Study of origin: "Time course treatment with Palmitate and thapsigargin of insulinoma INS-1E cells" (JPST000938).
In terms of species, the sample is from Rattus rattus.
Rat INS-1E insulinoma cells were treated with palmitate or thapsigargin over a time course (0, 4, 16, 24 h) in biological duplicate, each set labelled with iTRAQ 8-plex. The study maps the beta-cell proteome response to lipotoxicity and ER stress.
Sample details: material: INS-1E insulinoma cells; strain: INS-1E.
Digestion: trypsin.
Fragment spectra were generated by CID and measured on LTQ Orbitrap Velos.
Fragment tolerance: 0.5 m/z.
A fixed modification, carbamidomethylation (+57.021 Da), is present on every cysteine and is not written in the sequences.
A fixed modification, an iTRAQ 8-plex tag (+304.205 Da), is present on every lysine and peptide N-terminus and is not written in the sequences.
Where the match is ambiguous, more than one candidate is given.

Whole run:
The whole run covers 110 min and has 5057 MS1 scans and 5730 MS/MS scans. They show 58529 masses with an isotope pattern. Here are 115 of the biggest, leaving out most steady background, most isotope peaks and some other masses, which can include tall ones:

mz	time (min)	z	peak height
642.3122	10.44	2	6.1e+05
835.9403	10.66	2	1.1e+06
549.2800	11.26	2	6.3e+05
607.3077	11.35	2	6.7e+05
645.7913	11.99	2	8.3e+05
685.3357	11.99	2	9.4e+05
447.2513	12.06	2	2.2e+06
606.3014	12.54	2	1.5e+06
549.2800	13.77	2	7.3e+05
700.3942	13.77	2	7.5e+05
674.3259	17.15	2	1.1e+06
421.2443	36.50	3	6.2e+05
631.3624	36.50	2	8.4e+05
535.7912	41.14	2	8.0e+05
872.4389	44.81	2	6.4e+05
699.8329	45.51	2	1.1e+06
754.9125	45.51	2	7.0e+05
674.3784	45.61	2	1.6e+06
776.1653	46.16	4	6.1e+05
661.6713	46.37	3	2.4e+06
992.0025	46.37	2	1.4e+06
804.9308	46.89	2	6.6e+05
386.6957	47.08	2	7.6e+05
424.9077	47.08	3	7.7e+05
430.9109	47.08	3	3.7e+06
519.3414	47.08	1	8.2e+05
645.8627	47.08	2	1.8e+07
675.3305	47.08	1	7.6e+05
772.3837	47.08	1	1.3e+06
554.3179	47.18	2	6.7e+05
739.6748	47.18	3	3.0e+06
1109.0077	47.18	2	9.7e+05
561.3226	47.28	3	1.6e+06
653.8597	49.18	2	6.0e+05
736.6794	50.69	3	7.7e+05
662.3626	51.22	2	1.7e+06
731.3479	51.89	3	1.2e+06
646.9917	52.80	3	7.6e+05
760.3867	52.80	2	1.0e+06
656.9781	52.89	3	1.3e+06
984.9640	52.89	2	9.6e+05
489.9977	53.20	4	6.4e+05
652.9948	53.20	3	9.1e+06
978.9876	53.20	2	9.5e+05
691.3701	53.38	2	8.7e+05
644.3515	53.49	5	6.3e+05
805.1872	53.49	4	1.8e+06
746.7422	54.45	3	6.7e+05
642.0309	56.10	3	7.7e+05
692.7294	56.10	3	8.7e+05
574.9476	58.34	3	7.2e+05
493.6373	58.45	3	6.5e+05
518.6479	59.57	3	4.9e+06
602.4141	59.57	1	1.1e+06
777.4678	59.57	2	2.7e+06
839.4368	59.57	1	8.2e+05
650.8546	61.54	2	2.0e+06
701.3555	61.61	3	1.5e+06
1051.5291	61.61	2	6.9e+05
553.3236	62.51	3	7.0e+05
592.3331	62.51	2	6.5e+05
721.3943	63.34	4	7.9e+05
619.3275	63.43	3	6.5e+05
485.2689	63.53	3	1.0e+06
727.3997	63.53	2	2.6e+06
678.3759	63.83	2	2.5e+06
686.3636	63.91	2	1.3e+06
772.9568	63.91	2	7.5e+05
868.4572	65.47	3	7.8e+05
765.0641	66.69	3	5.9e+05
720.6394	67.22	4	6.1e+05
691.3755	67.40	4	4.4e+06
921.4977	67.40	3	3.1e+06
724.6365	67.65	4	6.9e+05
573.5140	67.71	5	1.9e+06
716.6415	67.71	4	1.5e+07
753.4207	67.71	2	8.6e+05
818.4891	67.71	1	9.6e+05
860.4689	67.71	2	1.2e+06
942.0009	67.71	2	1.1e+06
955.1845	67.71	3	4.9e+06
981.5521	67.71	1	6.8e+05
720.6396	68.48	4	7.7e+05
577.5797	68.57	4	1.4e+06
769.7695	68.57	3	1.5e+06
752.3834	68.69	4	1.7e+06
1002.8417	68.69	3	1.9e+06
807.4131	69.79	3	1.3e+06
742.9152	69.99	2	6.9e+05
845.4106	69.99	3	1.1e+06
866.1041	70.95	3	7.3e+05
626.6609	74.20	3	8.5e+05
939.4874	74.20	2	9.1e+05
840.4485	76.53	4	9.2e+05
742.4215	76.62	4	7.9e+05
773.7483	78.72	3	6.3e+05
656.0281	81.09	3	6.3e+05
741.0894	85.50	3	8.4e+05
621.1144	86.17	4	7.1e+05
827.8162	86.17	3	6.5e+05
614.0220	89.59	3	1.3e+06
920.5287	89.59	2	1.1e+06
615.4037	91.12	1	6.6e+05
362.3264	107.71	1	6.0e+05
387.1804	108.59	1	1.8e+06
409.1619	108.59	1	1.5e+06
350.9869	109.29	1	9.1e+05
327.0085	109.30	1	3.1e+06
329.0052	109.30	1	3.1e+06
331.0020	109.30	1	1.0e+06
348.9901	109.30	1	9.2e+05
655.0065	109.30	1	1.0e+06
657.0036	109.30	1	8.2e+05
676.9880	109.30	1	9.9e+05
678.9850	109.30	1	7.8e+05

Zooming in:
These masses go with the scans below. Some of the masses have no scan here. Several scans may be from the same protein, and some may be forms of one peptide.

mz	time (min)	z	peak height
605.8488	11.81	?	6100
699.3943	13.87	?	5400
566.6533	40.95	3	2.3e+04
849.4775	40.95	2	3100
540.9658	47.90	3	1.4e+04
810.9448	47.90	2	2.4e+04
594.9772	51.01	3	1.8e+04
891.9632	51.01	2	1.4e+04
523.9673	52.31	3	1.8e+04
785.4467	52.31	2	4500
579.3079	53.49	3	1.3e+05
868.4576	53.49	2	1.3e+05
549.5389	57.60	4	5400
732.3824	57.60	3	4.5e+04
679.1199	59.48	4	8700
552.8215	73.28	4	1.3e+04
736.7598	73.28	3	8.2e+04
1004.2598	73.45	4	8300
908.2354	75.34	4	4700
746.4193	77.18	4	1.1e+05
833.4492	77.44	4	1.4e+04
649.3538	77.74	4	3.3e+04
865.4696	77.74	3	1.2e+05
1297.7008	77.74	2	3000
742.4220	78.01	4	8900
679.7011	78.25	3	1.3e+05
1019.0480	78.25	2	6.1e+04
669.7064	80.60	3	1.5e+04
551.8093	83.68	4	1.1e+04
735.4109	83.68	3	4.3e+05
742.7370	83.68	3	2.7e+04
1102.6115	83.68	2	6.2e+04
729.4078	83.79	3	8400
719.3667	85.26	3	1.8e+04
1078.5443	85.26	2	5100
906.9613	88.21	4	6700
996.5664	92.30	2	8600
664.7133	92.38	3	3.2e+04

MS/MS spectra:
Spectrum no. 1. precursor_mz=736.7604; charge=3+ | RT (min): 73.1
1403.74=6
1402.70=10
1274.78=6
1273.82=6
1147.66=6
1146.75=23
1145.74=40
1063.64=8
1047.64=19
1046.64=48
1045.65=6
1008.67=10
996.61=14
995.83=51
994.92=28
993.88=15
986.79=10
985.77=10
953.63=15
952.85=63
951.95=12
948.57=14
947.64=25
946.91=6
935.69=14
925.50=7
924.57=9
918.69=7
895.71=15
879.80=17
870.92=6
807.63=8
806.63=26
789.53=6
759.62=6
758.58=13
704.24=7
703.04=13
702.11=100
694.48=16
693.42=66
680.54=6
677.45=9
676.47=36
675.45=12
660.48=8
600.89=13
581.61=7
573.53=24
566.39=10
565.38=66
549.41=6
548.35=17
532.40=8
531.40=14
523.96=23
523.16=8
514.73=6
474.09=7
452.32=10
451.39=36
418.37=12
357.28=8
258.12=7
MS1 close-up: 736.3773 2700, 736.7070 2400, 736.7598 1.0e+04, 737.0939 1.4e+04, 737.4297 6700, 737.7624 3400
Proposed sequence: IIEGTEVVQEIQNK
Estimated confidence: 0.99
From: Phosphoinositide 3-kinase regulatory subunit 4 (Pik3r4, P0C0R5, Rattus norvegicus)
Fragment matches:
| m/z | ion |
|---|---|
| 451.39 | y1+ +K |
| 565.38 | y2+ +N |
| 693.42 | y3+ +Q |
| 806.63 | y4+ +I |
| 935.69 | y5+ +E |
| 1063.64 | y6+ +Q |
| 418.37 | b1+ +I |
| 531.40 | b2+ +I |
| 660.48 | b3+ +E |
| 947.64 | b6+ +GTE |
| 1046.64 | b7+ +V |
| 523.96 | b7++ |
| 1145.74 | b8+ +V |
| 573.53 | b8++ |
| 1273.82 | b9+ +Q |
| 1402.70 | b10+ +E |
| 702.11 | b10++ |
| 758.58 | b11++ +I |
| 879.80 | b13++ +QN |
| 548.35 | y2-NH3+ |
| 675.45 | y3-H2O+ |
| 676.47 | y3-NH3+ |
| 789.53 | y4-NH3+ |
| 1045.65 | y6-H2O+ |
| 452.32 | y1+ M+1 |
| 549.41 | y2-NH3+ M+1 |
| 566.39 | y2+ M+1 |
| 677.45 | y3-NH3+ M+1 |
| 694.48 | y3+ M+1 |
| 807.63 | y4+ M+1 |
| 948.57 | b6+ M+1 |
| 1047.64 | b7+ M+1 |
| 1146.75 | b8+ M+1 |
| 1274.78 | b9+ M+1 |
| 1403.74 | b10+ M+1 |

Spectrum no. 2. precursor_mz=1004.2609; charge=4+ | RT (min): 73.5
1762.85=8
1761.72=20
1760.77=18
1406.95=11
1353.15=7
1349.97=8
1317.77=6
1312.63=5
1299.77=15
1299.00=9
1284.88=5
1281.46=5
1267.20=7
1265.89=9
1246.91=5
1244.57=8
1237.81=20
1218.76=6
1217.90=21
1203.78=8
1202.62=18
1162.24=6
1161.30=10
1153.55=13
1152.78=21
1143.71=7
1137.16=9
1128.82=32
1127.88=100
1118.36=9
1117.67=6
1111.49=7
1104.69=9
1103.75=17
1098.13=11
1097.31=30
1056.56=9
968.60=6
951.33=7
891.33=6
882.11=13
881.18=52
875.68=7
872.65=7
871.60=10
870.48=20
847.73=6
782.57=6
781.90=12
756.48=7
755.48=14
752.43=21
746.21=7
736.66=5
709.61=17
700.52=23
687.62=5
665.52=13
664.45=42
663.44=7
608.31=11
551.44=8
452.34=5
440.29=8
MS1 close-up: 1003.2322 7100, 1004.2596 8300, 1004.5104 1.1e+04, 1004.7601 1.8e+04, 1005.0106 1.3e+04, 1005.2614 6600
Proposed sequence: M(ox)VIPGGIDVNTYLQKPSQGM(ox)TSADDFFQGTR
Estimated confidence: 0.99
From: Dihydropyrimidinase-related protein 1 (Crmp1, Q62950, Rattus norvegicus)
Fragment matches:
| m/z | ion |
|---|---|
| 608.31 | y5+ |
| 755.48 | y6+ +F |
| 870.48 | y7+ +D |
| 1056.56 | y9+ +AD |
| 1143.71 | y10+ +S |
| 1244.57 | y11+ +T |
| 1760.77 | y16+ |
| 881.18 | y16++ |
| 1097.31 | y17++ +K |
| 1161.30 | y18++ +Q |
| 1217.90 | y19++ +L |
| 1299.00 | y20++ +Y |
| 1349.97 | y21++ +T |
| 1406.95 | y22++ +N |
| 1117.67 | y28+++ |
| 452.34 | b1+ +M(ox) |
| 551.44 | b2+ +V |
| 664.45 | b3+ +I |
| 875.68 | b6+ +PGG |
| 1103.75 | b8+ +ID |
| 1202.62 | b9+ +V |
| 709.61 | b11++ +NT |
| 1127.88 | b15++ |
| 665.52 | b3+ M+1 |
| 756.48 | y6+ M+1 |
| 871.60 | y7+ M+1 |
| 1104.69 | b8+ M+1 |
| 1203.78 | b9+ M+1 |
| 1761.72 | y16+ M+1 |

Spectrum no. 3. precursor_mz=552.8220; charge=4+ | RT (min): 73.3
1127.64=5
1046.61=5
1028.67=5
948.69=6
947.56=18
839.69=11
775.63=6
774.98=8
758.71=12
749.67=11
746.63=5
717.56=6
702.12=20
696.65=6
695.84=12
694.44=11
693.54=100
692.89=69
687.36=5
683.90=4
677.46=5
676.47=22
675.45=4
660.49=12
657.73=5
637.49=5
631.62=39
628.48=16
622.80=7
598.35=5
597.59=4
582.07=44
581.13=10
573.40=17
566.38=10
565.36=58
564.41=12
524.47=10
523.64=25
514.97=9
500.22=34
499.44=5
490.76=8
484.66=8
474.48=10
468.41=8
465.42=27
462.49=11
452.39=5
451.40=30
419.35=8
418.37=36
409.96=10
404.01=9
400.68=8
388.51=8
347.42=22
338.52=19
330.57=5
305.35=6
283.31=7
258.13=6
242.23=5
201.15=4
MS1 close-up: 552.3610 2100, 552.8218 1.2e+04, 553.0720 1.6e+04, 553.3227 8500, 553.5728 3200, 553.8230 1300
The same neutral mass as scan 1, at another charge and at about the same time. Shared peaks include scan 1's b1+, b3+, b6+, b10++, b11++, y1+, y2+ and y3+.
Proposed sequence: IIEGTEVVQEIQNK
Estimated confidence: 0.99
From: Phosphoinositide 3-kinase regulatory subunit 4 (Pik3r4, P0C0R5, Rattus norvegicus)
Fragment matches:
| m/z | ion |
|---|---|
| 451.40 | y1+ +K |
| 565.36 | y2+ +N |
| 283.31 | y2++ |
| 693.54 | y3+ +Q |
| 347.42 | y3++ |
| 404.01 | y4++ +I |
| 468.41 | y5++ +E |
| 582.07 | y7++ +VQ |
| 631.62 | y8++ +V |
| 695.84 | y9++ +E |
| 746.63 | y10++ +T |
| 774.98 | y11++ +G |
| 839.69 | y12++ +E |
| 418.37 | b1+ +I |
| 660.49 | b3+ +IE |
| 717.56 | b4+ +G |
| 409.96 | b5++ +T |
| 947.56 | b6+ +E |
| 474.48 | b6++ |
| 637.49 | b9++ +VVQ |
| 702.12 | b10++ +E |
| 758.71 | b11++ +I |
| 675.45 | y3-H2O+ |
| 676.47 | y3-NH3+ |
| 1028.67 | b7-H2O+ |
| 514.97 | b7-H2O++ |
| 1127.64 | b8-H2O+ |
| 564.41 | b8-H2O++ |
| 628.48 | b9-H2O++ |
| 692.89 | b10-H2O++ |
| 749.67 | b11-H2O++ |
| 419.35 | b1+ M+1 |
| 452.39 | y1+ M+1 |
| 566.38 | y2+ M+1 |
| 677.46 | y3-NH3+ M+1 |
| 694.44 | y3+ M+1 |
| 948.69 | b6+ M+1 |

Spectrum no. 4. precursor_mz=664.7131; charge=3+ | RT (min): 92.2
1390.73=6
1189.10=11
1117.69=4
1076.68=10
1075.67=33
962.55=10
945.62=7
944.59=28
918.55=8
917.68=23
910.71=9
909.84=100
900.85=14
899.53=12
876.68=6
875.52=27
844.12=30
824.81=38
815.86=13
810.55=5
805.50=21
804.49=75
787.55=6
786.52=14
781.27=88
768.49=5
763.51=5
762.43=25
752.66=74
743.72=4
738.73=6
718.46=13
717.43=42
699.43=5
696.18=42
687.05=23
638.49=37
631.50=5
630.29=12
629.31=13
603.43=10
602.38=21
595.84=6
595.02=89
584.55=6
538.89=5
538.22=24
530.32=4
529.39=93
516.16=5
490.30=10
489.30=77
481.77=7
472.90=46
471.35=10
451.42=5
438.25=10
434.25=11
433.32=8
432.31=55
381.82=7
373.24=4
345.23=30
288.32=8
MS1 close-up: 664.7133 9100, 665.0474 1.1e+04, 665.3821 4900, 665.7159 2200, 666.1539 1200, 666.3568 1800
Proposed sequence: ESQILSLLSDIGSGIR
Estimated confidence: 0.99
From: Inhibitor of nuclear factor kappa-B kinase subunit alpha (Chuk, A6JHE8, Rattus norvegicus)
Fragment matches:
| m/z | ion |
|---|---|
| 288.32 | y2+ +IR |
| 345.23 | y3+ +G |
| 432.31 | y4+ +S |
| 489.30 | y5+ +G |
| 602.38 | y6+ +I |
| 717.43 | y7+ +D |
| 804.49 | y8+ +S |
| 917.68 | y9+ +L |
| 516.16 | y10++ +L |
| 1117.69 | y11+ +S |
| 434.25 | b1+ +E |
| 762.43 | b4+ +SQI |
| 381.82 | b4++ |
| 875.52 | b5+ +L |
| 438.25 | b5++ |
| 962.55 | b6+ +S |
| 481.77 | b6++ |
| 1075.67 | b7+ +L |
| 595.02 | b8++ +L |
| 638.49 | b9++ +S |
| 1390.73 | b10+ +D |
| 696.18 | b10++ |
| 752.66 | b11++ +I |
| 781.27 | b12++ +G |
| 824.81 | b13++ +S |
| 909.84 | b15++ +GI |
| 471.35 | y5-H2O+ |
| 699.43 | y7-H2O+ |
| 899.53 | y9-H2O+ |
| 944.59 | b6-H2O+ |
| 629.31 | b9-H2O++ |
| 687.05 | b10-H2O++ |
| 844.12 | b14-H2O++ |
| 433.32 | y4+ M+1 |
| 490.30 | y5+ M+1 |
| 603.43 | y6+ M+1 |
| 718.46 | y7+ M+1 |
| 763.51 | b4+ M+1 |
| 805.50 | y8+ M+1 |
| 876.68 | b5+ M+1 |
| 918.55 | y9+ M+1 |
| 1076.68 | b7+ M+1 |

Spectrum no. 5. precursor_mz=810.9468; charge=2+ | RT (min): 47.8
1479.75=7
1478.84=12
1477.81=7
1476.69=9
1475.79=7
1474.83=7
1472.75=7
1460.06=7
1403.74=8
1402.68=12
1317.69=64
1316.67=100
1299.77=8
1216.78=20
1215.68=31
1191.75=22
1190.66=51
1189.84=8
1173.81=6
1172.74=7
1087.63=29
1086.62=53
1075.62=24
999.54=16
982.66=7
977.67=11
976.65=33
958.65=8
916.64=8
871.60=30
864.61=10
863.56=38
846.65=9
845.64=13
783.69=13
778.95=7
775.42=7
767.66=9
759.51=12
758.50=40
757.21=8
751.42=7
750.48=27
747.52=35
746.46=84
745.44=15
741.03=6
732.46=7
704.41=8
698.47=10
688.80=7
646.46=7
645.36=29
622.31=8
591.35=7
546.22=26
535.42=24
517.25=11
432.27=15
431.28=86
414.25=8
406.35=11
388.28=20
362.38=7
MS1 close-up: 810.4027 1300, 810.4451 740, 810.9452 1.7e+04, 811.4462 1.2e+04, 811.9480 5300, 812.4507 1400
Proposed sequence: TESQLIVDNAAR
Estimated confidence: 0.99
From: DNA helicase B (Helb, D4AAN8, Rattus norvegicus)
Fragment matches:
| m/z | ion |
|---|---|
| 431.28 | y4+ |
| 546.22 | y5+ +D |
| 645.36 | y6+ +V |
| 758.50 | y7+ +I |
| 871.60 | y8+ +L |
| 999.54 | y9+ +Q |
| 1086.62 | y10+ +S |
| 1215.68 | y11+ +E |
| 406.35 | b1+ +T |
| 535.42 | b2+ +E |
| 622.31 | b3+ +S |
| 750.48 | b4+ +Q |
| 863.56 | b5+ +L |
| 976.65 | b6+ +I |
| 1075.62 | b7+ +V |
| 1190.66 | b8+ +D |
| 414.25 | y4-NH3+ |
| 982.66 | y9-NH3+ |
| 517.25 | b2-H2O+ |
| 732.46 | b4-H2O+ |
| 845.64 | b5-H2O+ |
| 958.65 | b6-H2O+ |
| 1172.74 | b8-H2O+ |
| 432.27 | y4+ M+1 |
| 646.46 | y6+ M+1 |
| 751.42 | b4+ M+1 |
| 759.51 | y7+ M+1 |
| 864.61 | b5+ M+1 |
| 977.67 | b6+ M+1 |
| 1087.63 | y10+ M+1 |
| 1191.75 | b8+ M+1 |
| 1216.78 | y11+ M+1 |

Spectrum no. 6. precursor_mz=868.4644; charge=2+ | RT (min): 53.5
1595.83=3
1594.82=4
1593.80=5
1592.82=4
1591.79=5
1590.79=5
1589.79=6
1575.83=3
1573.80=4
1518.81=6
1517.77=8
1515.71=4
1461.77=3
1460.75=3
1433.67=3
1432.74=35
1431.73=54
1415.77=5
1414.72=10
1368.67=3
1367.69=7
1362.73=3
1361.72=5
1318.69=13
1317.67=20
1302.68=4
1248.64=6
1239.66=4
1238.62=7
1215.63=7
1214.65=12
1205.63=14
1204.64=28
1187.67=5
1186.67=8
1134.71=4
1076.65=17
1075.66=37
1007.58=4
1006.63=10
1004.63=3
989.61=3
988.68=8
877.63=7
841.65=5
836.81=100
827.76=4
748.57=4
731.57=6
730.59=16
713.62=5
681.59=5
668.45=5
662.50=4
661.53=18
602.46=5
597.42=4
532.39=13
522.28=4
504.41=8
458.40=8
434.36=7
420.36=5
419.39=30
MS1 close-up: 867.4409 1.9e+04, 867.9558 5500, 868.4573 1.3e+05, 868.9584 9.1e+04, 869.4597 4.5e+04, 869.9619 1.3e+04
Proposed sequence: NIESEEQNLVTR
Estimated confidence: 0.90
From: Delta(14)-sterol reductase LBR (Lbr, A6JGK3, Rattus norvegicus)
Fragment matches:
| m/z | ion |
|---|---|
| 602.46 | y5+ |
| 1075.66 | y9+ |
| 1204.64 | y10+ +E |
| 1317.67 | y11+ +I |
| 419.39 | b1+ +N |
| 532.39 | b2+ +I |
| 661.53 | b3+ +E |
| 748.57 | b4+ +S |
| 877.63 | b5+ +E |
| 1006.63 | b6+ +E |
| 1134.71 | b7+ +Q |
| 1248.64 | b8+ +N |
| 1361.72 | b9+ +L |
| 1460.75 | b10+ +V |
| 713.62 | y6-NH3+ |
| 841.65 | y7-H2O+ |
| 1186.67 | y10-H2O+ |
| 504.41 | a2+ |
| 730.59 | y6+ or b4-H2O+ |
| 420.36 | b1+ M+1 |
| 662.50 | b3+ M+1 |
| 1007.58 | b6+ M+1 |
| 1076.65 | y9+ M+1 |
| 1205.63 | y10+ M+1 |
| 1318.69 | y11+ M+1 |
| 1362.73 | b9+ M+1 |
| 1461.77 | b10+ M+1 |

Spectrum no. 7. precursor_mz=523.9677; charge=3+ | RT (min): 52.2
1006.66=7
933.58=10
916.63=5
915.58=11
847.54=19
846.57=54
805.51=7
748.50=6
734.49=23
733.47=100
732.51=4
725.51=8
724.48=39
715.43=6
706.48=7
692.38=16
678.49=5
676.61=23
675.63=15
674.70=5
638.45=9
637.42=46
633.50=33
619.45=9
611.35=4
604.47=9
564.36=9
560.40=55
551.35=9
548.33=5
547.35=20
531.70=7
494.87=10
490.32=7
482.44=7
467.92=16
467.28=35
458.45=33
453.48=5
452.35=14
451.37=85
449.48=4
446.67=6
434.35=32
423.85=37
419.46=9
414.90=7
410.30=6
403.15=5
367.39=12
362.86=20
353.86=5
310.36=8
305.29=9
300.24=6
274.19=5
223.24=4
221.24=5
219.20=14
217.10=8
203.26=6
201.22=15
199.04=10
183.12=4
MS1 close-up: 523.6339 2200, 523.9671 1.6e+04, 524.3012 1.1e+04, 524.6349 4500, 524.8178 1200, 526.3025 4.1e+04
Proposed sequence: ELGELSEGK
Estimated confidence: 0.99
From: 15-oxoprostaglandin 13-reductase (Ptgr3, D4A264, Rattus norvegicus)
Fragment matches:
| m/z | ion |
|---|---|
| 451.37 | y1+ +K |
| 637.42 | y3+ +EG |
| 724.48 | y4+ +S |
| 362.86 | y4++ |
| 419.46 | y5++ +L |
| 434.35 | b1+ +E |
| 547.35 | b2+ +L |
| 604.47 | b3+ +G |
| 733.47 | b4+ +E |
| 367.39 | b4++ |
| 846.57 | b5+ +L |
| 423.85 | b5++ |
| 933.58 | b6+ +S |
| 467.28 | b6++ |
| 560.40 | b8++ +EG |
| 490.32 | y2-H2O+ |
| 619.45 | y3-H2O+ |
| 706.48 | y4-H2O+ |
| 353.86 | y4-H2O++ |
| 410.30 | y5-H2O++ |
| 715.43 | b4-H2O+ |
| 414.90 | b5-H2O++ |
| 915.58 | b6-H2O+ |
| 458.45 | b6-H2O++ |
| 551.35 | b8-H2O++ |
| 452.35 | y1+ M+1 |
| 548.33 | b2+ M+1 |
| 638.45 | y3+ M+1 |
| 725.51 | y4+ M+1 |
| 734.49 | b4+ M+1 |
| 847.54 | b5+ M+1 |
| 916.63 | b6-H2O+ M+1 |

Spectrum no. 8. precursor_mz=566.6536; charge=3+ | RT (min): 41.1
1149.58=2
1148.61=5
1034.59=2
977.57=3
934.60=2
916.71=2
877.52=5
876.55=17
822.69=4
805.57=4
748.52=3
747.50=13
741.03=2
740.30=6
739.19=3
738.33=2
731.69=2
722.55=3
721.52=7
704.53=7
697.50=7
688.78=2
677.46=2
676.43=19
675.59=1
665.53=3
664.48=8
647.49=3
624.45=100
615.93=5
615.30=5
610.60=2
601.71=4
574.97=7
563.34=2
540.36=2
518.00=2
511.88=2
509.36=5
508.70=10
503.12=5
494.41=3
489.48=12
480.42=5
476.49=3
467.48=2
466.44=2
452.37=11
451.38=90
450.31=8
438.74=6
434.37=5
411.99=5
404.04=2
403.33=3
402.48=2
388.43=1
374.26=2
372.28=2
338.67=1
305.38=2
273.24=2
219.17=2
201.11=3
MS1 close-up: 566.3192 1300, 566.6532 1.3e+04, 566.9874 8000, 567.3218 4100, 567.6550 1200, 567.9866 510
Proposed sequence: EEIAETGNVK
Estimated confidence: 0.99
From: ATP-binding cassette sub-family C member 3 (Abcc3, O88563, Rattus norvegicus)
Fragment matches:
| m/z | ion |
|---|---|
| 451.38 | y1+ +K |
| 664.48 | y3+ +NV |
| 721.52 | y4+ +G |
| 822.69 | y5+ +T |
| 411.99 | y5++ |
| 476.49 | y6++ +E |
| 563.34 | b2+ +EE |
| 676.43 | b3+ +I |
| 747.50 | b4+ +A |
| 876.55 | b5+ +E |
| 438.74 | b5++ |
| 977.57 | b6+ +T |
| 489.48 | b6++ |
| 1034.59 | b7+ +G |
| 1148.61 | b8+ +N |
| 574.97 | b8++ |
| 624.45 | b9++ +V |
| 647.49 | y3-NH3+ |
| 704.53 | y4-NH3+ |
| 805.57 | y5-NH3+ |
| 480.42 | b6-H2O++ |
| 508.70 | b7-H2O++ |
| 452.37 | y1+ M+1 |
| 665.53 | y3+ M+1 |
| 677.46 | b3+ M+1 |
| 722.55 | y4+ M+1 |
| 748.52 | b4+ M+1 |
| 877.52 | b5+ M+1 |
| 1149.58 | b8+ M+1 |

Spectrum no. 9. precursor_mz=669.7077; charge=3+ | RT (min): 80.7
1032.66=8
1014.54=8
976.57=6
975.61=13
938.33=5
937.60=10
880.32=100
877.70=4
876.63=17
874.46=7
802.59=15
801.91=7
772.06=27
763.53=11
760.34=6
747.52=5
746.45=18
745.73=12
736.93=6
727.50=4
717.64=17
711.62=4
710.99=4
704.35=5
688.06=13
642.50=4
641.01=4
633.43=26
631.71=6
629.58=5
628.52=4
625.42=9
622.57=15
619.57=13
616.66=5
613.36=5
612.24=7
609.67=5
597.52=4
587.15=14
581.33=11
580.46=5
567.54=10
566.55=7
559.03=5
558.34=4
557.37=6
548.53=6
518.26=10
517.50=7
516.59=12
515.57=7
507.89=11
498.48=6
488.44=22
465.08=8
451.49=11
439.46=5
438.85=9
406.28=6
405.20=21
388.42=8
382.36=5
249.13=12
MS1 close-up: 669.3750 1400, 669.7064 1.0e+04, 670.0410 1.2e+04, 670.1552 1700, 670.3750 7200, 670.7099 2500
Proposed sequence: TPFLLVGTQIDLRDD
Estimated confidence: 0.99
From: Cell division control protein 42 homolog (Cdc42, Q8CFN2, Rattus norvegicus)
Fragment matches:
| m/z | ion |
|---|---|
| 249.13 | y2+ +DD |
| 405.20 | y3+ +R |
| 518.26 | y4+ +L |
| 633.43 | y5+ +D |
| 746.45 | y6+ +I |
| 874.46 | y7+ +Q |
| 488.44 | y8++ +T |
| 566.55 | y10++ +VG |
| 763.53 | b4+ |
| 876.63 | b5+ +L |
| 438.85 | b5++ |
| 1032.66 | b7+ +VG |
| 567.54 | b8++ +T |
| 688.06 | b10++ +QI |
| 745.73 | b11++ +D |
| 880.32 | b13++ +LR |
| 937.60 | b14++ +D |
| 507.89 | b7-H2O++ or y9-H2O++ |
| 975.61 | y8+ or b6+ |
| 747.52 | y6+ M+1 |
| 877.70 | b5+ M+1 |

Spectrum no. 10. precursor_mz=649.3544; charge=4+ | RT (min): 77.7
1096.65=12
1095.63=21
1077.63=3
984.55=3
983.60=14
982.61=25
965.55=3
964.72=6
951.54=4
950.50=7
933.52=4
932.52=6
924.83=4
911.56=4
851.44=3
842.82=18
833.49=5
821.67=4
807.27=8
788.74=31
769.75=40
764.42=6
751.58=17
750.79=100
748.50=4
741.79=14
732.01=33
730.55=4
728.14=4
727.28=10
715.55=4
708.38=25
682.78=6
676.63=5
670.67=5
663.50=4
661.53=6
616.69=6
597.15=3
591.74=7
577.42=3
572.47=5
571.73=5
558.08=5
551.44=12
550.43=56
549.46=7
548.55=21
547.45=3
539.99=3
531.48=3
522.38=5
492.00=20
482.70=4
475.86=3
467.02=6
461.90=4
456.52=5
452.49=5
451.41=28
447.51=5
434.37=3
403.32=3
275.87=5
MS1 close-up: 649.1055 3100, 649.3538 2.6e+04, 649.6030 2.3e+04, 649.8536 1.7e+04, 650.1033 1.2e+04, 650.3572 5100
Proposed sequence: ELNSYAIPFLGSDM(ox)SVVK
Estimated confidence: 0.99
From: Saccharopine dehydrogenase-like oxidoreductase (Sccpdh, Q6AY30, Rattus norvegicus)
Fragment matches:
| m/z | ion |
|---|---|
| 451.41 | y1+ +K |
| 550.43 | y2+ +V |
| 750.79 | y11++ |
| 807.27 | y12++ +I |
| 842.82 | y13++ +A |
| 547.45 | b2+ +EL |
| 748.50 | b4+ +NS |
| 911.56 | b5+ +Y |
| 982.61 | b6+ +A |
| 492.00 | b6++ |
| 1095.63 | b7+ +I |
| 548.55 | b7++ |
| 727.28 | b10++ +PFL |
| 730.55 | b4-H2O+ |
| 1077.63 | b7-H2O+ |
| 741.79 | y11-H2O++ or y11-NH3++ |
| 452.49 | y1+ M+1 |
| 551.44 | y2+ M+1 |
| 983.60 | b6+ M+1 |
| 1096.65 | b7+ M+1 |

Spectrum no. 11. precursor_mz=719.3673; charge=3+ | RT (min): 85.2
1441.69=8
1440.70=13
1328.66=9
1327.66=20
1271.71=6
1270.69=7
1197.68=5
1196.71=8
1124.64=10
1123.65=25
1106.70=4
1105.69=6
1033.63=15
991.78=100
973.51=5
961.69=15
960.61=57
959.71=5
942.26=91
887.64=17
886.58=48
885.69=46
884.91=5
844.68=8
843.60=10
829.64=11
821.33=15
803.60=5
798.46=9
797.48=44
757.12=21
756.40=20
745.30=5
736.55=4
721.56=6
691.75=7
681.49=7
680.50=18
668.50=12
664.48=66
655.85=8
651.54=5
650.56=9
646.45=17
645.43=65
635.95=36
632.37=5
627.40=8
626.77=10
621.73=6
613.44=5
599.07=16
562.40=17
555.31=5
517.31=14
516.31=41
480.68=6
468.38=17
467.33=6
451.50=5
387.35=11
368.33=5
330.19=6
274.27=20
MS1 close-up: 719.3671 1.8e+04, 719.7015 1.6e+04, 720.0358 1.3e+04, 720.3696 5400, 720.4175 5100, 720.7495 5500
Proposed sequence: YSLEYYM(ox)GLAEELVR
Estimated confidence: 0.99
From: Pyruvate carboxylase, mitochondrial (Pc, P52873, Rattus norvegicus)
Fragment matches:
| m/z | ion |
|---|---|
| 274.27 | y2+ +VR |
| 387.35 | y3+ +L |
| 516.31 | y4+ +E |
| 645.43 | y5+ +E |
| 829.64 | y7+ +LA |
| 886.58 | y8+ +G |
| 1033.63 | y9+ +M(ox) |
| 1196.71 | y10+ +Y |
| 599.07 | y10++ |
| 680.50 | y11++ +Y |
| 468.38 | b1+ +Y |
| 555.31 | b2+ +S |
| 668.50 | b3+ +L |
| 797.48 | b4+ +E |
| 960.61 | b5+ +Y |
| 1123.65 | b6+ +Y |
| 562.40 | b6++ |
| 1270.69 | b7+ +M(ox) |
| 635.95 | b7++ |
| 1327.66 | b8+ +G |
| 664.48 | b8++ |
| 1440.70 | b9+ +L |
| 756.40 | b10++ +A |
| 821.33 | b11++ +E |
| 885.69 | b12++ +E |
| 942.26 | b13++ +L |
| 991.78 | b14++ +V |
| 1105.69 | b6-H2O+ |
| 626.77 | b7-H2O++ |
| 646.45 | y5+ M+1 |
| 798.46 | b4+ M+1 |
| 887.64 | y8+ M+1 |
| 961.69 | b5+ M+1 |
| 1106.70 | b6-H2O+ M+1 |
| 1124.64 | b6+ M+1 |
| 1197.68 | y10+ M+1 |
| 1271.71 | b7+ M+1 |
| 1328.66 | b8+ M+1 |
| 1441.69 | b9+ M+1 |

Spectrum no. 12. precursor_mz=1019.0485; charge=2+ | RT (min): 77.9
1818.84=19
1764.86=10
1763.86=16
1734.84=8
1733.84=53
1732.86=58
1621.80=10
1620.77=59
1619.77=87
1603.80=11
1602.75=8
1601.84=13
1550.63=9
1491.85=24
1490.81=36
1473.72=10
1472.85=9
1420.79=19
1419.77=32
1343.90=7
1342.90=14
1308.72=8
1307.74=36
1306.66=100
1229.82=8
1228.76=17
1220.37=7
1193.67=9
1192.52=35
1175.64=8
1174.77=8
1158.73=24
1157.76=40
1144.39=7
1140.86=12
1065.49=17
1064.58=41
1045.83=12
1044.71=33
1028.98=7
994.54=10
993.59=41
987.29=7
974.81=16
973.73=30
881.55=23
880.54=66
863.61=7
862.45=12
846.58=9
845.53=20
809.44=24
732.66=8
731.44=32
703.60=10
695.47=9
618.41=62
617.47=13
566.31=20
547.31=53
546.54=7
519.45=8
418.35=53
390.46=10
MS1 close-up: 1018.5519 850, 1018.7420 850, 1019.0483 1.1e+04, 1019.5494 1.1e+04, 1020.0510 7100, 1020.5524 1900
Proposed sequence: IEAINQAIANEYEVR
Estimated confidence: 0.99
From: Protein FAM98A (Fam98a, Q5FWT1, Rattus norvegicus)
Fragment matches:
| m/z | ion |
|---|---|
| 566.31 | y4+ |
| 695.47 | y5+ +E |
| 809.44 | y6+ +N |
| 880.54 | y7+ +A |
| 993.59 | y8+ +I |
| 1064.58 | y9+ +A |
| 1192.52 | y10+ +Q |
| 1306.66 | y11+ +N |
| 1419.77 | y12+ +I |
| 1490.81 | y13+ +A |
| 1619.77 | y14+ +E |
| 418.35 | b1+ +I |
| 547.31 | b2+ +E |
| 618.41 | b3+ +A |
| 731.44 | b4+ +I |
| 845.53 | b5+ +N |
| 973.73 | b6+ +Q |
| 1044.71 | b7+ +A |
| 1157.76 | b8+ +I |
| 1228.76 | b9+ +A |
| 1342.90 | b10+ +N |
| 1763.86 | b13+ +EYE |
| 862.45 | y7-H2O+ |
| 1174.77 | y10-H2O+ |
| 1175.64 | y10-NH3+ |
| 1472.85 | y13-H2O+ |
| 1473.72 | y13-NH3+ |
| 1601.84 | y14-H2O+ |
| 390.46 | a1+ |
| 519.45 | a2+ |
| 703.60 | a4+ |
| 846.58 | b5+ M+1 |
| 863.61 | y7-H2O+ M+1 |
| 881.55 | y7+ M+1 |
| 974.81 | b6+ M+1 |
| 994.54 | y8+ M+1 |
| 1045.83 | b7+ M+1 |
| 1065.49 | y9+ M+1 |
| 1158.73 | b8+ M+1 |
| 1193.67 | y10+ M+1 |
| 1229.82 | b9+ M+1 |
| 1307.74 | y11+ M+1 |
| 1343.90 | b10+ M+1 |
| 1420.79 | y12+ M+1 |
| 1491.85 | y13+ M+1 |
| 1602.75 | y14-H2O+ M+1 |
| 1620.77 | y14+ M+1 |
| 1764.86 | b13+ M+1 |

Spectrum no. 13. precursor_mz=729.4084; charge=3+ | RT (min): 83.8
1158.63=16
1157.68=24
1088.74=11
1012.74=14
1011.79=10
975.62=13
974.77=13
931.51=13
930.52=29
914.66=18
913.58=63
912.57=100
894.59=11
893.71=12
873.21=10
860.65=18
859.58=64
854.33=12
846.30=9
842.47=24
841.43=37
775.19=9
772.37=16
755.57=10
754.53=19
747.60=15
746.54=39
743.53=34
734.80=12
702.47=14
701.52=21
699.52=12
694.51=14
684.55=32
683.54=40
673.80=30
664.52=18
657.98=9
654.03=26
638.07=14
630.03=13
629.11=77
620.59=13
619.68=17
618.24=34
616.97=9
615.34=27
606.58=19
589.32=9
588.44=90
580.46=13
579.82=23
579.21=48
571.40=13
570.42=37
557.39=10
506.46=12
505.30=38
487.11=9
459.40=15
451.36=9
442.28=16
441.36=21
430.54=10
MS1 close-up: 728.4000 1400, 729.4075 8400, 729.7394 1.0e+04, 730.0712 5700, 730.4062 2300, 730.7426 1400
Proposed sequence: unassigned

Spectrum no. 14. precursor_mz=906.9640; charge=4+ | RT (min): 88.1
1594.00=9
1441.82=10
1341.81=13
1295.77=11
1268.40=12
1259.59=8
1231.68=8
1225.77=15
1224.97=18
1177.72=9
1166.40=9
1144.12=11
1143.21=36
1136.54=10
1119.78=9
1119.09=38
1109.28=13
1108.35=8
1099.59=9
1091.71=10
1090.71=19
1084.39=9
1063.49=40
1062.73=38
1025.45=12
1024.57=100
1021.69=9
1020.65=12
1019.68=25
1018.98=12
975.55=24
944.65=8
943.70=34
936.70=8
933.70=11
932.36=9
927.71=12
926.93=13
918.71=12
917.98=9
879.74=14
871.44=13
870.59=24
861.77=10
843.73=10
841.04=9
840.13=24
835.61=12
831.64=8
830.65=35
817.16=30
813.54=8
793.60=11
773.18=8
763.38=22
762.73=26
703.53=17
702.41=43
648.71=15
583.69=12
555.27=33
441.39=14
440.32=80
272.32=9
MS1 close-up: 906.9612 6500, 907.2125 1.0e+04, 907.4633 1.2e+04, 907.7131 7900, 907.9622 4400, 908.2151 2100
Proposed sequence: CGNQAAIM(ox)ELDDTLKYSFLQFDPAPR
Estimated confidence: 0.99
From: Serine/threonine-protein phosphatase 2A catalytic subunit beta isoform (Ppp2cb, P62716, Rattus norvegicus) (or a close relative)
Fragment matches:
| m/z | ion |
|---|---|
| 272.32 | y2+ +PR |
| 440.32 | y4+ +PA |
| 555.27 | y5+ +D |
| 702.41 | y6+ +F |
| 830.65 | y7+ +Q |
| 1090.71 | y9+ +FL |
| 1177.72 | y10+ +S |
| 1109.28 | y16++ |
| 835.61 | b5+ |
| 1019.68 | b7+ +AI |
| 1295.77 | b9+ +M(ox)E |
| 870.59 | b13++ |
| 926.93 | b14++ +L |
| 1143.21 | b15++ +K |
| 1224.97 | b16++ +Y |
| 1268.40 | b17++ +S |
| 1341.81 | b18++ +F |
| 813.54 | y7-NH3+ |
| 861.77 | b13-H2O++ |
| 943.70 | y8+ or y13++ |
| 441.39 | y4+ M+1 |
| 703.53 | y6+ M+1 |
| 831.64 | y7+ M+1 |
| 1020.65 | b7+ M+1 |
| 1091.71 | y9+ M+1 |

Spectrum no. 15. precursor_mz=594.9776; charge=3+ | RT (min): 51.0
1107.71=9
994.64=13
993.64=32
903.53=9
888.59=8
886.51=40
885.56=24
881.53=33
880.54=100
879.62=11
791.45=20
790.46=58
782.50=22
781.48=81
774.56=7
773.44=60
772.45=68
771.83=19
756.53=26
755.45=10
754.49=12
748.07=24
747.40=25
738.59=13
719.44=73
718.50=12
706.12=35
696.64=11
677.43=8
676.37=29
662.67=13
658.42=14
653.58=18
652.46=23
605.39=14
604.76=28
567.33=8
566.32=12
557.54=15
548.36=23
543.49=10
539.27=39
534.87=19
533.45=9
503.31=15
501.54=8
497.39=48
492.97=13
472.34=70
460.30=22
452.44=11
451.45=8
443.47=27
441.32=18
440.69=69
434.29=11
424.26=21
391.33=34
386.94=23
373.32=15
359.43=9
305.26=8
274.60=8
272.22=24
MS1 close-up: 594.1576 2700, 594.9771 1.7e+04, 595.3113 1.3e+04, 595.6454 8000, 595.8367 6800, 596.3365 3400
Proposed sequence: SM(ox)IEVLNTDSTPR
Estimated confidence: 0.99
From: Tetratricopeptide repeat domain 13 (Ttc13, A0A8I5YBY2, Rattus norvegicus)
Fragment matches:
| m/z | ion |
|---|---|
| 272.22 | y2+ +PR |
| 373.32 | y3+ +T |
| 460.30 | y4+ +S |
| 676.37 | y6+ +TD |
| 790.46 | y7+ +N |
| 903.53 | y8+ +L |
| 452.44 | y8++ |
| 566.32 | y10++ +EV |
| 696.64 | y12++ +M(ox)I |
| 539.27 | b2+ +SM(ox) |
| 652.46 | b3+ +I |
| 781.48 | b4+ +E |
| 880.54 | b5+ +V |
| 993.64 | b6+ +L |
| 497.39 | b6++ |
| 1107.71 | b7+ +N |
| 662.67 | b9++ +TD |
| 706.12 | b10++ +S |
| 756.53 | b11++ +T |
| 658.42 | y6-H2O+ |
| 747.40 | b11-H2O++ |
| 677.43 | y6+ M+1 |
| 782.50 | b4+ M+1 |
| 791.45 | y7+ M+1 |
| 881.53 | b5+ M+1 |
| 994.64 | b6+ M+1 |

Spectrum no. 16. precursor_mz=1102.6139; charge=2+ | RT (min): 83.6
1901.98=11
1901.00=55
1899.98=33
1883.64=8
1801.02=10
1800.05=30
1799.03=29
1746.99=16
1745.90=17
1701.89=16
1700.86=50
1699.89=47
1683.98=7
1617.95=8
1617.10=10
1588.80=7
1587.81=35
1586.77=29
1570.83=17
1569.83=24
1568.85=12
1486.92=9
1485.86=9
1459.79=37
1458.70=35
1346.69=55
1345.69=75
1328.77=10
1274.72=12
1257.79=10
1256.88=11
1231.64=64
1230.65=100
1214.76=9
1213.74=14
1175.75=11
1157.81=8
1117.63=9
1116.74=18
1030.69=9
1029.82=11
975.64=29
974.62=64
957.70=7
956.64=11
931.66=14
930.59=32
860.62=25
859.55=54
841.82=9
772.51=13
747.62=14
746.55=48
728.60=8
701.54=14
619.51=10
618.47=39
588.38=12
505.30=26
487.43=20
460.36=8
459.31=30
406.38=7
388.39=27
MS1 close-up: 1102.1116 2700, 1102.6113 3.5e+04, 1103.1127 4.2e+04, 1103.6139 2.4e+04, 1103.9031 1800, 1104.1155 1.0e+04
Proposed sequence: TVLQIDNSVASALEGINR
Estimated confidence: 0.99
From: Mitochondrial import receptor subunit TOM34 (Tomm34, Q3KRD5, Rattus norvegicus)
Fragment matches:
| m/z | ion |
|---|---|
| 459.31 | y4+ |
| 588.38 | y5+ +E |
| 701.54 | y6+ +L |
| 772.51 | y7+ +A |
| 930.59 | y9+ +AS |
| 1116.74 | y11+ +SV |
| 1230.65 | y12+ +N |
| 1345.69 | y13+ +D |
| 1458.70 | y14+ +I |
| 1586.77 | y15+ +Q |
| 1699.89 | y16+ +L |
| 1799.03 | y17+ +V |
| 406.38 | b1+ +T |
| 505.30 | b2+ +V |
| 618.47 | b3+ +L |
| 746.55 | b4+ +Q |
| 974.62 | b6+ +ID |
| 1175.75 | b8+ +NS |
| 1274.72 | b9+ +V |
| 1745.90 | b14+ |
| 1568.85 | y15-H2O+ |
| 1569.83 | y15-NH3+ |
| 487.43 | b2-H2O+ |
| 728.60 | b4-H2O+ |
| 956.64 | b6-H2O+ |
| 1157.81 | b8-H2O+ |
| 1328.77 | b10-NH3+ |
| 1485.86 | b12-H2O+ |
| 859.55 | b5+ or y8+ |
| 460.36 | y4+ M+1 |
| 619.51 | b3+ M+1 |
| 747.62 | b4+ M+1 |
| 931.66 | y9+ M+1 |
| 975.64 | b6+ M+1 |
| 1117.63 | y11+ M+1 |
| 1231.64 | y12+ M+1 |
| 1346.69 | y13+ M+1 |
| 1459.79 | y14+ M+1 |
| 1570.83 | y15-NH3+ M+1 |
| 1587.81 | y15+ M+1 |
| 1700.86 | y16+ M+1 |
| 1746.99 | b14+ M+1 |
| 1800.05 | y17+ M+1 |

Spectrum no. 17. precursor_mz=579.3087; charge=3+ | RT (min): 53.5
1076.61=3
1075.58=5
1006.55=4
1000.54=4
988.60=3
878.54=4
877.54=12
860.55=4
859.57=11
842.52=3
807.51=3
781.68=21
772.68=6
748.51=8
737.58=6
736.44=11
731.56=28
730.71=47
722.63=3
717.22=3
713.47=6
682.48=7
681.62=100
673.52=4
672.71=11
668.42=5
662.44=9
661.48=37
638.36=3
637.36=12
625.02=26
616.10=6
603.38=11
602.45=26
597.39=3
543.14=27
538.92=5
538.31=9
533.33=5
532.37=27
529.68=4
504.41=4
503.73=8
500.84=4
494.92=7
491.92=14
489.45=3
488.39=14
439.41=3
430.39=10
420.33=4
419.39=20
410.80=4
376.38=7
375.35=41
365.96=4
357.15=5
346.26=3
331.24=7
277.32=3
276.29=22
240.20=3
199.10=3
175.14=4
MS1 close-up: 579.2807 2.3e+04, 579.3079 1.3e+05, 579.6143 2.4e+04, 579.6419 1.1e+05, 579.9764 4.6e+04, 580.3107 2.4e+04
Same neutral mass as scan 6, at another charge and at about the same time. Recurring here: scan 6's b1+, b2+, b3+, b4+, b5+, b6+, y5+ and y9+.
Proposed sequence: NIESEEQNLVTR
Estimated confidence: 0.99
From: Delta(14)-sterol reductase LBR (Lbr, A6JGK3, Rattus norvegicus)
Fragment matches:
| m/z | ion |
|---|---|
| 175.14 | y1+ +R |
| 276.29 | y2+ +T |
| 375.35 | y3+ +V |
| 488.39 | y4+ +L |
| 602.45 | y5+ +N |
| 365.96 | y6++ +Q |
| 859.57 | y7+ +E |
| 430.39 | y7++ |
| 1075.58 | y9+ +SE |
| 538.31 | y9++ |
| 419.39 | b1+ +N |
| 532.37 | b2+ +I |
| 661.48 | b3+ +E |
| 748.51 | b4+ +S |
| 877.54 | b5+ +E |
| 1006.55 | b6+ +E |
| 503.73 | b6++ |
| 625.02 | b8++ +QN |
| 681.62 | b9++ +L |
| 781.68 | b11++ +VT |
| 713.47 | y6-NH3+ |
| 842.52 | y7-NH3+ |
| 672.71 | b9-H2O++ |
| 504.41 | a2+ |
| 730.71 | b10++ or y6+ |
| 376.38 | y3+ M+1 |
| 420.33 | b1+ M+1 |
| 489.45 | y4+ M+1 |
| 533.33 | b2+ M+1 |
| 603.38 | y5+ M+1 |
| 662.44 | b3+ M+1 |
| 878.54 | b5+ M+1 |
| 1076.61 | y9+ M+1 |

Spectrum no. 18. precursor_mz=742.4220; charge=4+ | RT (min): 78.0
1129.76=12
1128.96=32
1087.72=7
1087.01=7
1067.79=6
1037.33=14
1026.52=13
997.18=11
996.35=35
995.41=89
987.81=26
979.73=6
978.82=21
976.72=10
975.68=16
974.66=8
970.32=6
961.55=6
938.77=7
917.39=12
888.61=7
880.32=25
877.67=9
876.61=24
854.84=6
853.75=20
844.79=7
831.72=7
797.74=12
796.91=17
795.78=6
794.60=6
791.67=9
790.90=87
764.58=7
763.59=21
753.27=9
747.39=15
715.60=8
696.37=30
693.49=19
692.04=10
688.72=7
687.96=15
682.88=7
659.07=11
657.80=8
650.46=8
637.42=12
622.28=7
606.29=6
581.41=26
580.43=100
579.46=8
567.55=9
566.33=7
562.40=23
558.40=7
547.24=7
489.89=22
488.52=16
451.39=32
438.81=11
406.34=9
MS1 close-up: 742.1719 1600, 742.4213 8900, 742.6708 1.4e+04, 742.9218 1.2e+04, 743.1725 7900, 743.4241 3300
Compared with scan 9, the neutral mass is about 959.56 Da heavier. Shared peaks include that scan's b4+, b5+, b10++ and b13++.
Proposed sequence: TPFLLVGTQIDLRDDPSTIEK
Estimated confidence: 0.99
From: Cell division control protein 42 homolog (Cdc42, Q8CFN2, Rattus norvegicus)
Fragment matches:
| m/z | ion |
|---|---|
| 451.39 | y1+ +K |
| 580.43 | y2+ +E |
| 693.49 | y3+ +I |
| 794.60 | y4+ +T |
| 489.89 | y6++ +PS |
| 796.91 | y11++ |
| 853.75 | y12++ +I |
| 406.34 | b1+ +T |
| 650.46 | b3+ +PF |
| 763.59 | b4+ +L |
| 876.61 | b5+ +L |
| 975.68 | b6+ +V |
| 687.96 | b10++ |
| 880.32 | b13++ +DLR |
| 995.41 | b15++ +DD |
| 562.40 | y2-H2O+ |
| 961.55 | y6-NH3+ |
| 1128.96 | b18-H2O++ |
| 581.41 | y2+ M+1 |
| 764.58 | b4+ M+1 |
| 877.67 | b5+ M+1 |
| 976.72 | b6+ M+1 |

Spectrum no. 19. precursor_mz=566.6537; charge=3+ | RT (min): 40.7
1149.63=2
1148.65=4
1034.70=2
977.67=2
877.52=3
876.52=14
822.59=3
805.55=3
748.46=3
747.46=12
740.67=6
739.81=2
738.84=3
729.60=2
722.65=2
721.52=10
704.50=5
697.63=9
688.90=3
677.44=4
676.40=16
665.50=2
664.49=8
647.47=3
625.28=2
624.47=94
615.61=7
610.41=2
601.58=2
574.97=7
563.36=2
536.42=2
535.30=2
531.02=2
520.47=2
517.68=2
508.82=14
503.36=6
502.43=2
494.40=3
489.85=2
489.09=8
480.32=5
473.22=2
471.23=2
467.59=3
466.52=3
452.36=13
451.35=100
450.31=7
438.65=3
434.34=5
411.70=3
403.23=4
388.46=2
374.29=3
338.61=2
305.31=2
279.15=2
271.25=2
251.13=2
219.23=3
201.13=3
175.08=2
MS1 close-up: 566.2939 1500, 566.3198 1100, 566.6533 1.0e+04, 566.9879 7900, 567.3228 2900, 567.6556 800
The same precursor as scan 8 and at about the same time. Recurring here: that scan's b6++, b8+, b8++, b9++, y1+, y3+, y4+ and y5+.
Proposed sequence: EEIAETGNVK
Estimated confidence: 0.99
From: ATP-binding cassette sub-family C member 3 (Abcc3, O88563, Rattus norvegicus)
Fragment matches:
| m/z | ion |
|---|---|
| 451.35 | y1+ +K |
| 664.49 | y3+ +NV |
| 721.52 | y4+ +G |
| 822.59 | y5+ +T |
| 563.36 | b2+ +EE |
| 676.40 | b3+ +I |
| 747.46 | b4+ +A |
| 876.52 | b5+ +E |
| 977.67 | b6+ +T |
| 489.09 | b6++ |
| 1148.65 | b8+ +GN |
| 574.97 | b8++ |
| 624.47 | b9++ +V |
| 647.47 | y3-NH3+ |
| 704.50 | y4-NH3+ |
| 805.55 | y5-NH3+ |
| 480.32 | b6-H2O++ |
| 508.82 | b7-H2O++ |
| 452.36 | y1+ M+1 |
| 665.50 | y3+ M+1 |
| 677.44 | b3+ M+1 |
| 722.65 | y4+ M+1 |
| 748.46 | b4+ M+1 |
| 877.52 | b5+ M+1 |
| 1149.63 | b8+ M+1 |

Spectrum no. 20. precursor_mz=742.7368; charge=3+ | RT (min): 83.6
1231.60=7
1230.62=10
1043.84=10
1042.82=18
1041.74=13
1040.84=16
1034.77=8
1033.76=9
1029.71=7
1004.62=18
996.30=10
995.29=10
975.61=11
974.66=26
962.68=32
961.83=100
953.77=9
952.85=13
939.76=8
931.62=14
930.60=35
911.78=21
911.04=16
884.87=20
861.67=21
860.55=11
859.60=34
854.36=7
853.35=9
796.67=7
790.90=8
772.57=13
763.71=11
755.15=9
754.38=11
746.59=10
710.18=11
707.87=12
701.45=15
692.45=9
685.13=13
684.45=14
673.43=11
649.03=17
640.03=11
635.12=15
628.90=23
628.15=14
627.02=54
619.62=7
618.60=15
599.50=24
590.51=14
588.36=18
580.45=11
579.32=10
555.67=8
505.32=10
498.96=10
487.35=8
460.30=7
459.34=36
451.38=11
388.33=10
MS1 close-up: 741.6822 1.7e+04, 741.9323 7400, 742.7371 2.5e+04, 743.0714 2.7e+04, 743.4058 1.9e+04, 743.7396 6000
Compared with scan 16, the neutral mass is about 21.98 Da heavier. Shared peaks include scan 16's b3+, b4+, y4+, y5+, y6+, y7+, y9+ and y12+.
Proposed sequence: TVLQIDNSVASALEGINR plus a sodium ion in place of a proton (+21.982 Da), site not determined
Estimated confidence: 0.90
From: Mitochondrial import receptor subunit TOM34 (Tomm34, Q3KRD5, Rattus norvegicus)
Fragment matches:
| m/z | ion |
|---|---|
| 459.34 | y4+ |
| 588.36 | y5+ +E |
| 701.45 | y6+ +L |
| 772.57 | y7+ +A |
| 930.60 | y9+ +AS |
| 1029.71 | y10+ +V |
| 1230.62 | y12+ +NS |
| 861.67 | y16++ |
| 911.04 | y17++ +V |
| 505.32 | b2+ +TV |
| 618.60 | b3+ +L |
| 746.59 | b4+ +Q |
| 649.03 | b9++ |
| 763.71 | b12++ +ASA |
| 884.87 | b14++ +LE |
| 487.35 | b2-H2O+ |
| 640.03 | b9-H2O++ |
| 590.51 | a3+ |
| 859.60 | b5+ or y8+ |
| 460.30 | y4+ M+1 |
| 619.62 | b3+ M+1 |
| 931.62 | y9+ M+1 |
| 1231.60 | y12+ M+1 |

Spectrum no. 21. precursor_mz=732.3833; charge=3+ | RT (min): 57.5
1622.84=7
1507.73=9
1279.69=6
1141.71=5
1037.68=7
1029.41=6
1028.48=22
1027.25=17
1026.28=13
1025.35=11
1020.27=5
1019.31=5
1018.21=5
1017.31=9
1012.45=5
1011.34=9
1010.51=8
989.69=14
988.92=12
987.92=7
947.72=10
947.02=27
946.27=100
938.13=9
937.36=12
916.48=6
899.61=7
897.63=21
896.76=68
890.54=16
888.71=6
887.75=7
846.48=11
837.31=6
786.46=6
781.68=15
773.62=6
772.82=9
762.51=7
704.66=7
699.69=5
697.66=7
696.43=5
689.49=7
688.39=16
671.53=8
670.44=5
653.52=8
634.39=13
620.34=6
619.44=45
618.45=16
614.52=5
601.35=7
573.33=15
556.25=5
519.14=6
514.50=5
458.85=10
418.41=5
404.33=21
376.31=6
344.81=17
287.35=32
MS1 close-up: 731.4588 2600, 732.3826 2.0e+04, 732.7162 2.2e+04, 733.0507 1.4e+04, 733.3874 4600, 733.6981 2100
Proposed sequence: VTEQQFIELDDNRQR
Estimated confidence: 0.99
From: Structural maintenance of chromosomes protein 5 (Smc5, A0ABK0LTW9, Rattus norvegicus)
Fragment matches:
| m/z | ion |
|---|---|
| 573.33 | y4+ |
| 287.35 | y4++ |
| 688.39 | y5+ +D |
| 344.81 | y5++ |
| 916.48 | y7+ +LD |
| 458.85 | y7++ |
| 653.52 | y10++ +FIE |
| 781.68 | y12++ +QQ |
| 896.76 | y14++ +TE |
| 404.33 | b1+ +V |
| 634.39 | b3+ +TE |
| 762.51 | b4+ +Q |
| 890.54 | b5+ +Q |
| 1037.68 | b6+ +F |
| 1279.69 | b8+ +IE |
| 1507.73 | b10+ +LD |
| 1622.84 | b11+ +D |
| 947.02 | b13++ +NR |
| 1011.34 | b14++ +Q |
| 556.25 | y4-NH3+ |
| 670.44 | y5-H2O+ |
| 786.46 | y6-NH3+ |
| 1028.48 | y8-NH3+ |
| 376.31 | a1+ |
| 689.49 | y5+ M+1 |
| 1029.41 | y8-NH3+ M+1 |

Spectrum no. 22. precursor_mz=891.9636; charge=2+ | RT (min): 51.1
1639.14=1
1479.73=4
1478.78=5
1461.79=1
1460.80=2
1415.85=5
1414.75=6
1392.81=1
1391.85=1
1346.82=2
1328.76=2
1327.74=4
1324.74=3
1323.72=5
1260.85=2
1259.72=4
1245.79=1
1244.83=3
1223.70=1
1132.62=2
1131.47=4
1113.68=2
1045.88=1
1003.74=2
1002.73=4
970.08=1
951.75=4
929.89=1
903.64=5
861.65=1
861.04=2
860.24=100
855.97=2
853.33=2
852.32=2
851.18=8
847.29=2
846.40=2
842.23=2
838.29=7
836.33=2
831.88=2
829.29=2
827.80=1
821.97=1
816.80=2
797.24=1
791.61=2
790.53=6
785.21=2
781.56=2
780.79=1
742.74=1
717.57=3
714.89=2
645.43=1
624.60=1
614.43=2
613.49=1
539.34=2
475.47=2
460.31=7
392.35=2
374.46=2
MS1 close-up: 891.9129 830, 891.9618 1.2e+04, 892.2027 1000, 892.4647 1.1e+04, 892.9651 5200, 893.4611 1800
The same neutral mass as scan 15, in a different charge state and at about the same time. Shared peaks include that scan's b4+, y4+, y7+ and y8+.
Proposed sequence: SM(ox)IEVLNTDSTPR
Estimated confidence: 0.90
From: Tetratricopeptide repeat domain 13 (Ttc13, A0A8I5YBY2, Rattus norvegicus)
Fragment matches:
| m/z | ion |
|---|---|
| 460.31 | y4+ |
| 790.53 | y7+ +NTD |
| 903.64 | y8+ +L |
| 1002.73 | y9+ +V |
| 1244.83 | y11+ +IE |
| 781.56 | b4+ |
| 1323.72 | b9+ |
| 791.61 | y7+ M+1 |
| 1003.74 | y9+ M+1 |
| 1245.79 | y11+ M+1 |
| 1324.74 | b9+ M+1 |

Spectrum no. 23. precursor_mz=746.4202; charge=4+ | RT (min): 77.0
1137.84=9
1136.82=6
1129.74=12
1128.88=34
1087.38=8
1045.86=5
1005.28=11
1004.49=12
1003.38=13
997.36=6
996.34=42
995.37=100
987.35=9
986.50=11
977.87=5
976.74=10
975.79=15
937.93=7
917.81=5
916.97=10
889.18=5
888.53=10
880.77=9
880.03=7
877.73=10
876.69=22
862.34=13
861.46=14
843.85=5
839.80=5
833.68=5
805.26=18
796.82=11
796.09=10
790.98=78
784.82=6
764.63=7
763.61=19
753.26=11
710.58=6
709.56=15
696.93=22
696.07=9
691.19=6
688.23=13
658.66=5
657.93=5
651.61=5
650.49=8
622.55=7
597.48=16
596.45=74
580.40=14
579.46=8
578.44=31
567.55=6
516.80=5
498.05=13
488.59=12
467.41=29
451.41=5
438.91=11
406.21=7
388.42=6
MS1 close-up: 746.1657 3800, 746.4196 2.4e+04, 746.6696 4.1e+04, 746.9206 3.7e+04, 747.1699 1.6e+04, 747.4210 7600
Proposed sequence: unknown

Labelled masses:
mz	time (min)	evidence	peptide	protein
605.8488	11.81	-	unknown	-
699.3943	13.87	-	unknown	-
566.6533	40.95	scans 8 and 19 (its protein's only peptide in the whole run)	EEIAETGNVK	Abcc3 (rests on one peptide)
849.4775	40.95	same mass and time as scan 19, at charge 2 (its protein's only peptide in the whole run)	EEIAETGNVK	Abcc3 (rests on one peptide)
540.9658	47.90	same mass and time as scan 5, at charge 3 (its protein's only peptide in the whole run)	TESQLIVDNAAR	Helb (rests on one peptide)
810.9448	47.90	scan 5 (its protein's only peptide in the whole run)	TESQLIVDNAAR	Helb (rests on one peptide)
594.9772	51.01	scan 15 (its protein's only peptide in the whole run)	SM(ox)IEVLNTDSTPR	Ttc13 (rests on one peptide)
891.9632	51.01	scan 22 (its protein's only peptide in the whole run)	SM(ox)IEVLNTDSTPR	Ttc13 (rests on one peptide)
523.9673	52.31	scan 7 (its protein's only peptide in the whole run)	ELGELSEGK	Ptgr3 (rests on one peptide)
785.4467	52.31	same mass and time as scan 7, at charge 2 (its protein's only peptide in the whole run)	ELGELSEGK	Ptgr3 (rests on one peptide)
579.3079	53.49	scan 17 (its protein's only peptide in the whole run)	NIESEEQNLVTR	Lbr (rests on one peptide)
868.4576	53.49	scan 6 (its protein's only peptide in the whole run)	NIESEEQNLVTR	Lbr (rests on one peptide)
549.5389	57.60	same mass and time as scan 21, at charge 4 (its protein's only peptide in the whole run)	VTEQQFIELDDNRQR	Smc5 (rests on one peptide)
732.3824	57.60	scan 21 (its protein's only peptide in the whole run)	VTEQQFIELDDNRQR	Smc5 (rests on one peptide)
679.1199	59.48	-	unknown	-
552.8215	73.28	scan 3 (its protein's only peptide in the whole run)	IIEGTEVVQEIQNK	Pik3r4 (rests on one peptide)
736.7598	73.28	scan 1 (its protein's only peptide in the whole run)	IIEGTEVVQEIQNK	Pik3r4 (rests on one peptide)
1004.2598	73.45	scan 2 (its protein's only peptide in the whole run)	M(ox)VIPGGIDVNTYLQKPSQGM(ox)TSADDFFQGTR	Crmp1 (rests on one peptide)
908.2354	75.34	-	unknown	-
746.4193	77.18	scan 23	unknown	-
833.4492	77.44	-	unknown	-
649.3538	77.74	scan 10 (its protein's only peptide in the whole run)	ELNSYAIPFLGSDM(ox)SVVK	Sccpdh (rests on one peptide)
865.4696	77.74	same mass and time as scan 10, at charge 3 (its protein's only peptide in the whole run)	ELNSYAIPFLGSDM(ox)SVVK	Sccpdh (rests on one peptide)
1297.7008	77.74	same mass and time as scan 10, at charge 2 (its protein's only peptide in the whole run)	ELNSYAIPFLGSDM(ox)SVVK	Sccpdh (rests on one peptide)
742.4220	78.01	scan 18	TPFLLVGTQIDLRDDPSTIEK	Cdc42
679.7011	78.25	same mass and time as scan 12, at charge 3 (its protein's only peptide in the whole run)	IEAINQAIANEYEVR	Fam98a (rests on one peptide)
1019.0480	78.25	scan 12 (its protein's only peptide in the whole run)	IEAINQAIANEYEVR	Fam98a (rests on one peptide)
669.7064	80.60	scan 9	TPFLLVGTQIDLRDD	Cdc42
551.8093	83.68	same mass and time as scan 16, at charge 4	TVLQIDNSVASALEGINR	Tomm34
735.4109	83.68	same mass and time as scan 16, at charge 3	TVLQIDNSVASALEGINR	Tomm34
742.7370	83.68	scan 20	TVLQIDNSVASALEGINR plus a sodium ion in place of a proton (+21.982 Da), site not determined	Tomm34
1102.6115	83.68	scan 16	TVLQIDNSVASALEGINR	Tomm34
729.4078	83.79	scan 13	unknown	-
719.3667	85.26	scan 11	YSLEYYM(ox)GLAEELVR	Pc
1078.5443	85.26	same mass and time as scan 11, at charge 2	YSLEYYM(ox)GLAEELVR	Pc
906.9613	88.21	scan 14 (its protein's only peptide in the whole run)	CGNQAAIM(ox)ELDDTLKYSFLQFDPAPR	Ppp2cb (or a close relative) (rests on one peptide)
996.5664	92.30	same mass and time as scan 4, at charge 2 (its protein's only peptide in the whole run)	ESQILSLLSDIGSGIR	Chuk (rests on one peptide)
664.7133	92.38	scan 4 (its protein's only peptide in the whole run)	ESQILSLLSDIGSGIR	Chuk (rests on one peptide)

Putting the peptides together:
- Scans 9 and 18: 2 peptides of Cell division control protein 42 homolog (Cdc42, Q8CFN2, Rattus norvegicus). These scans cover residues 108-128 of its 191 residues.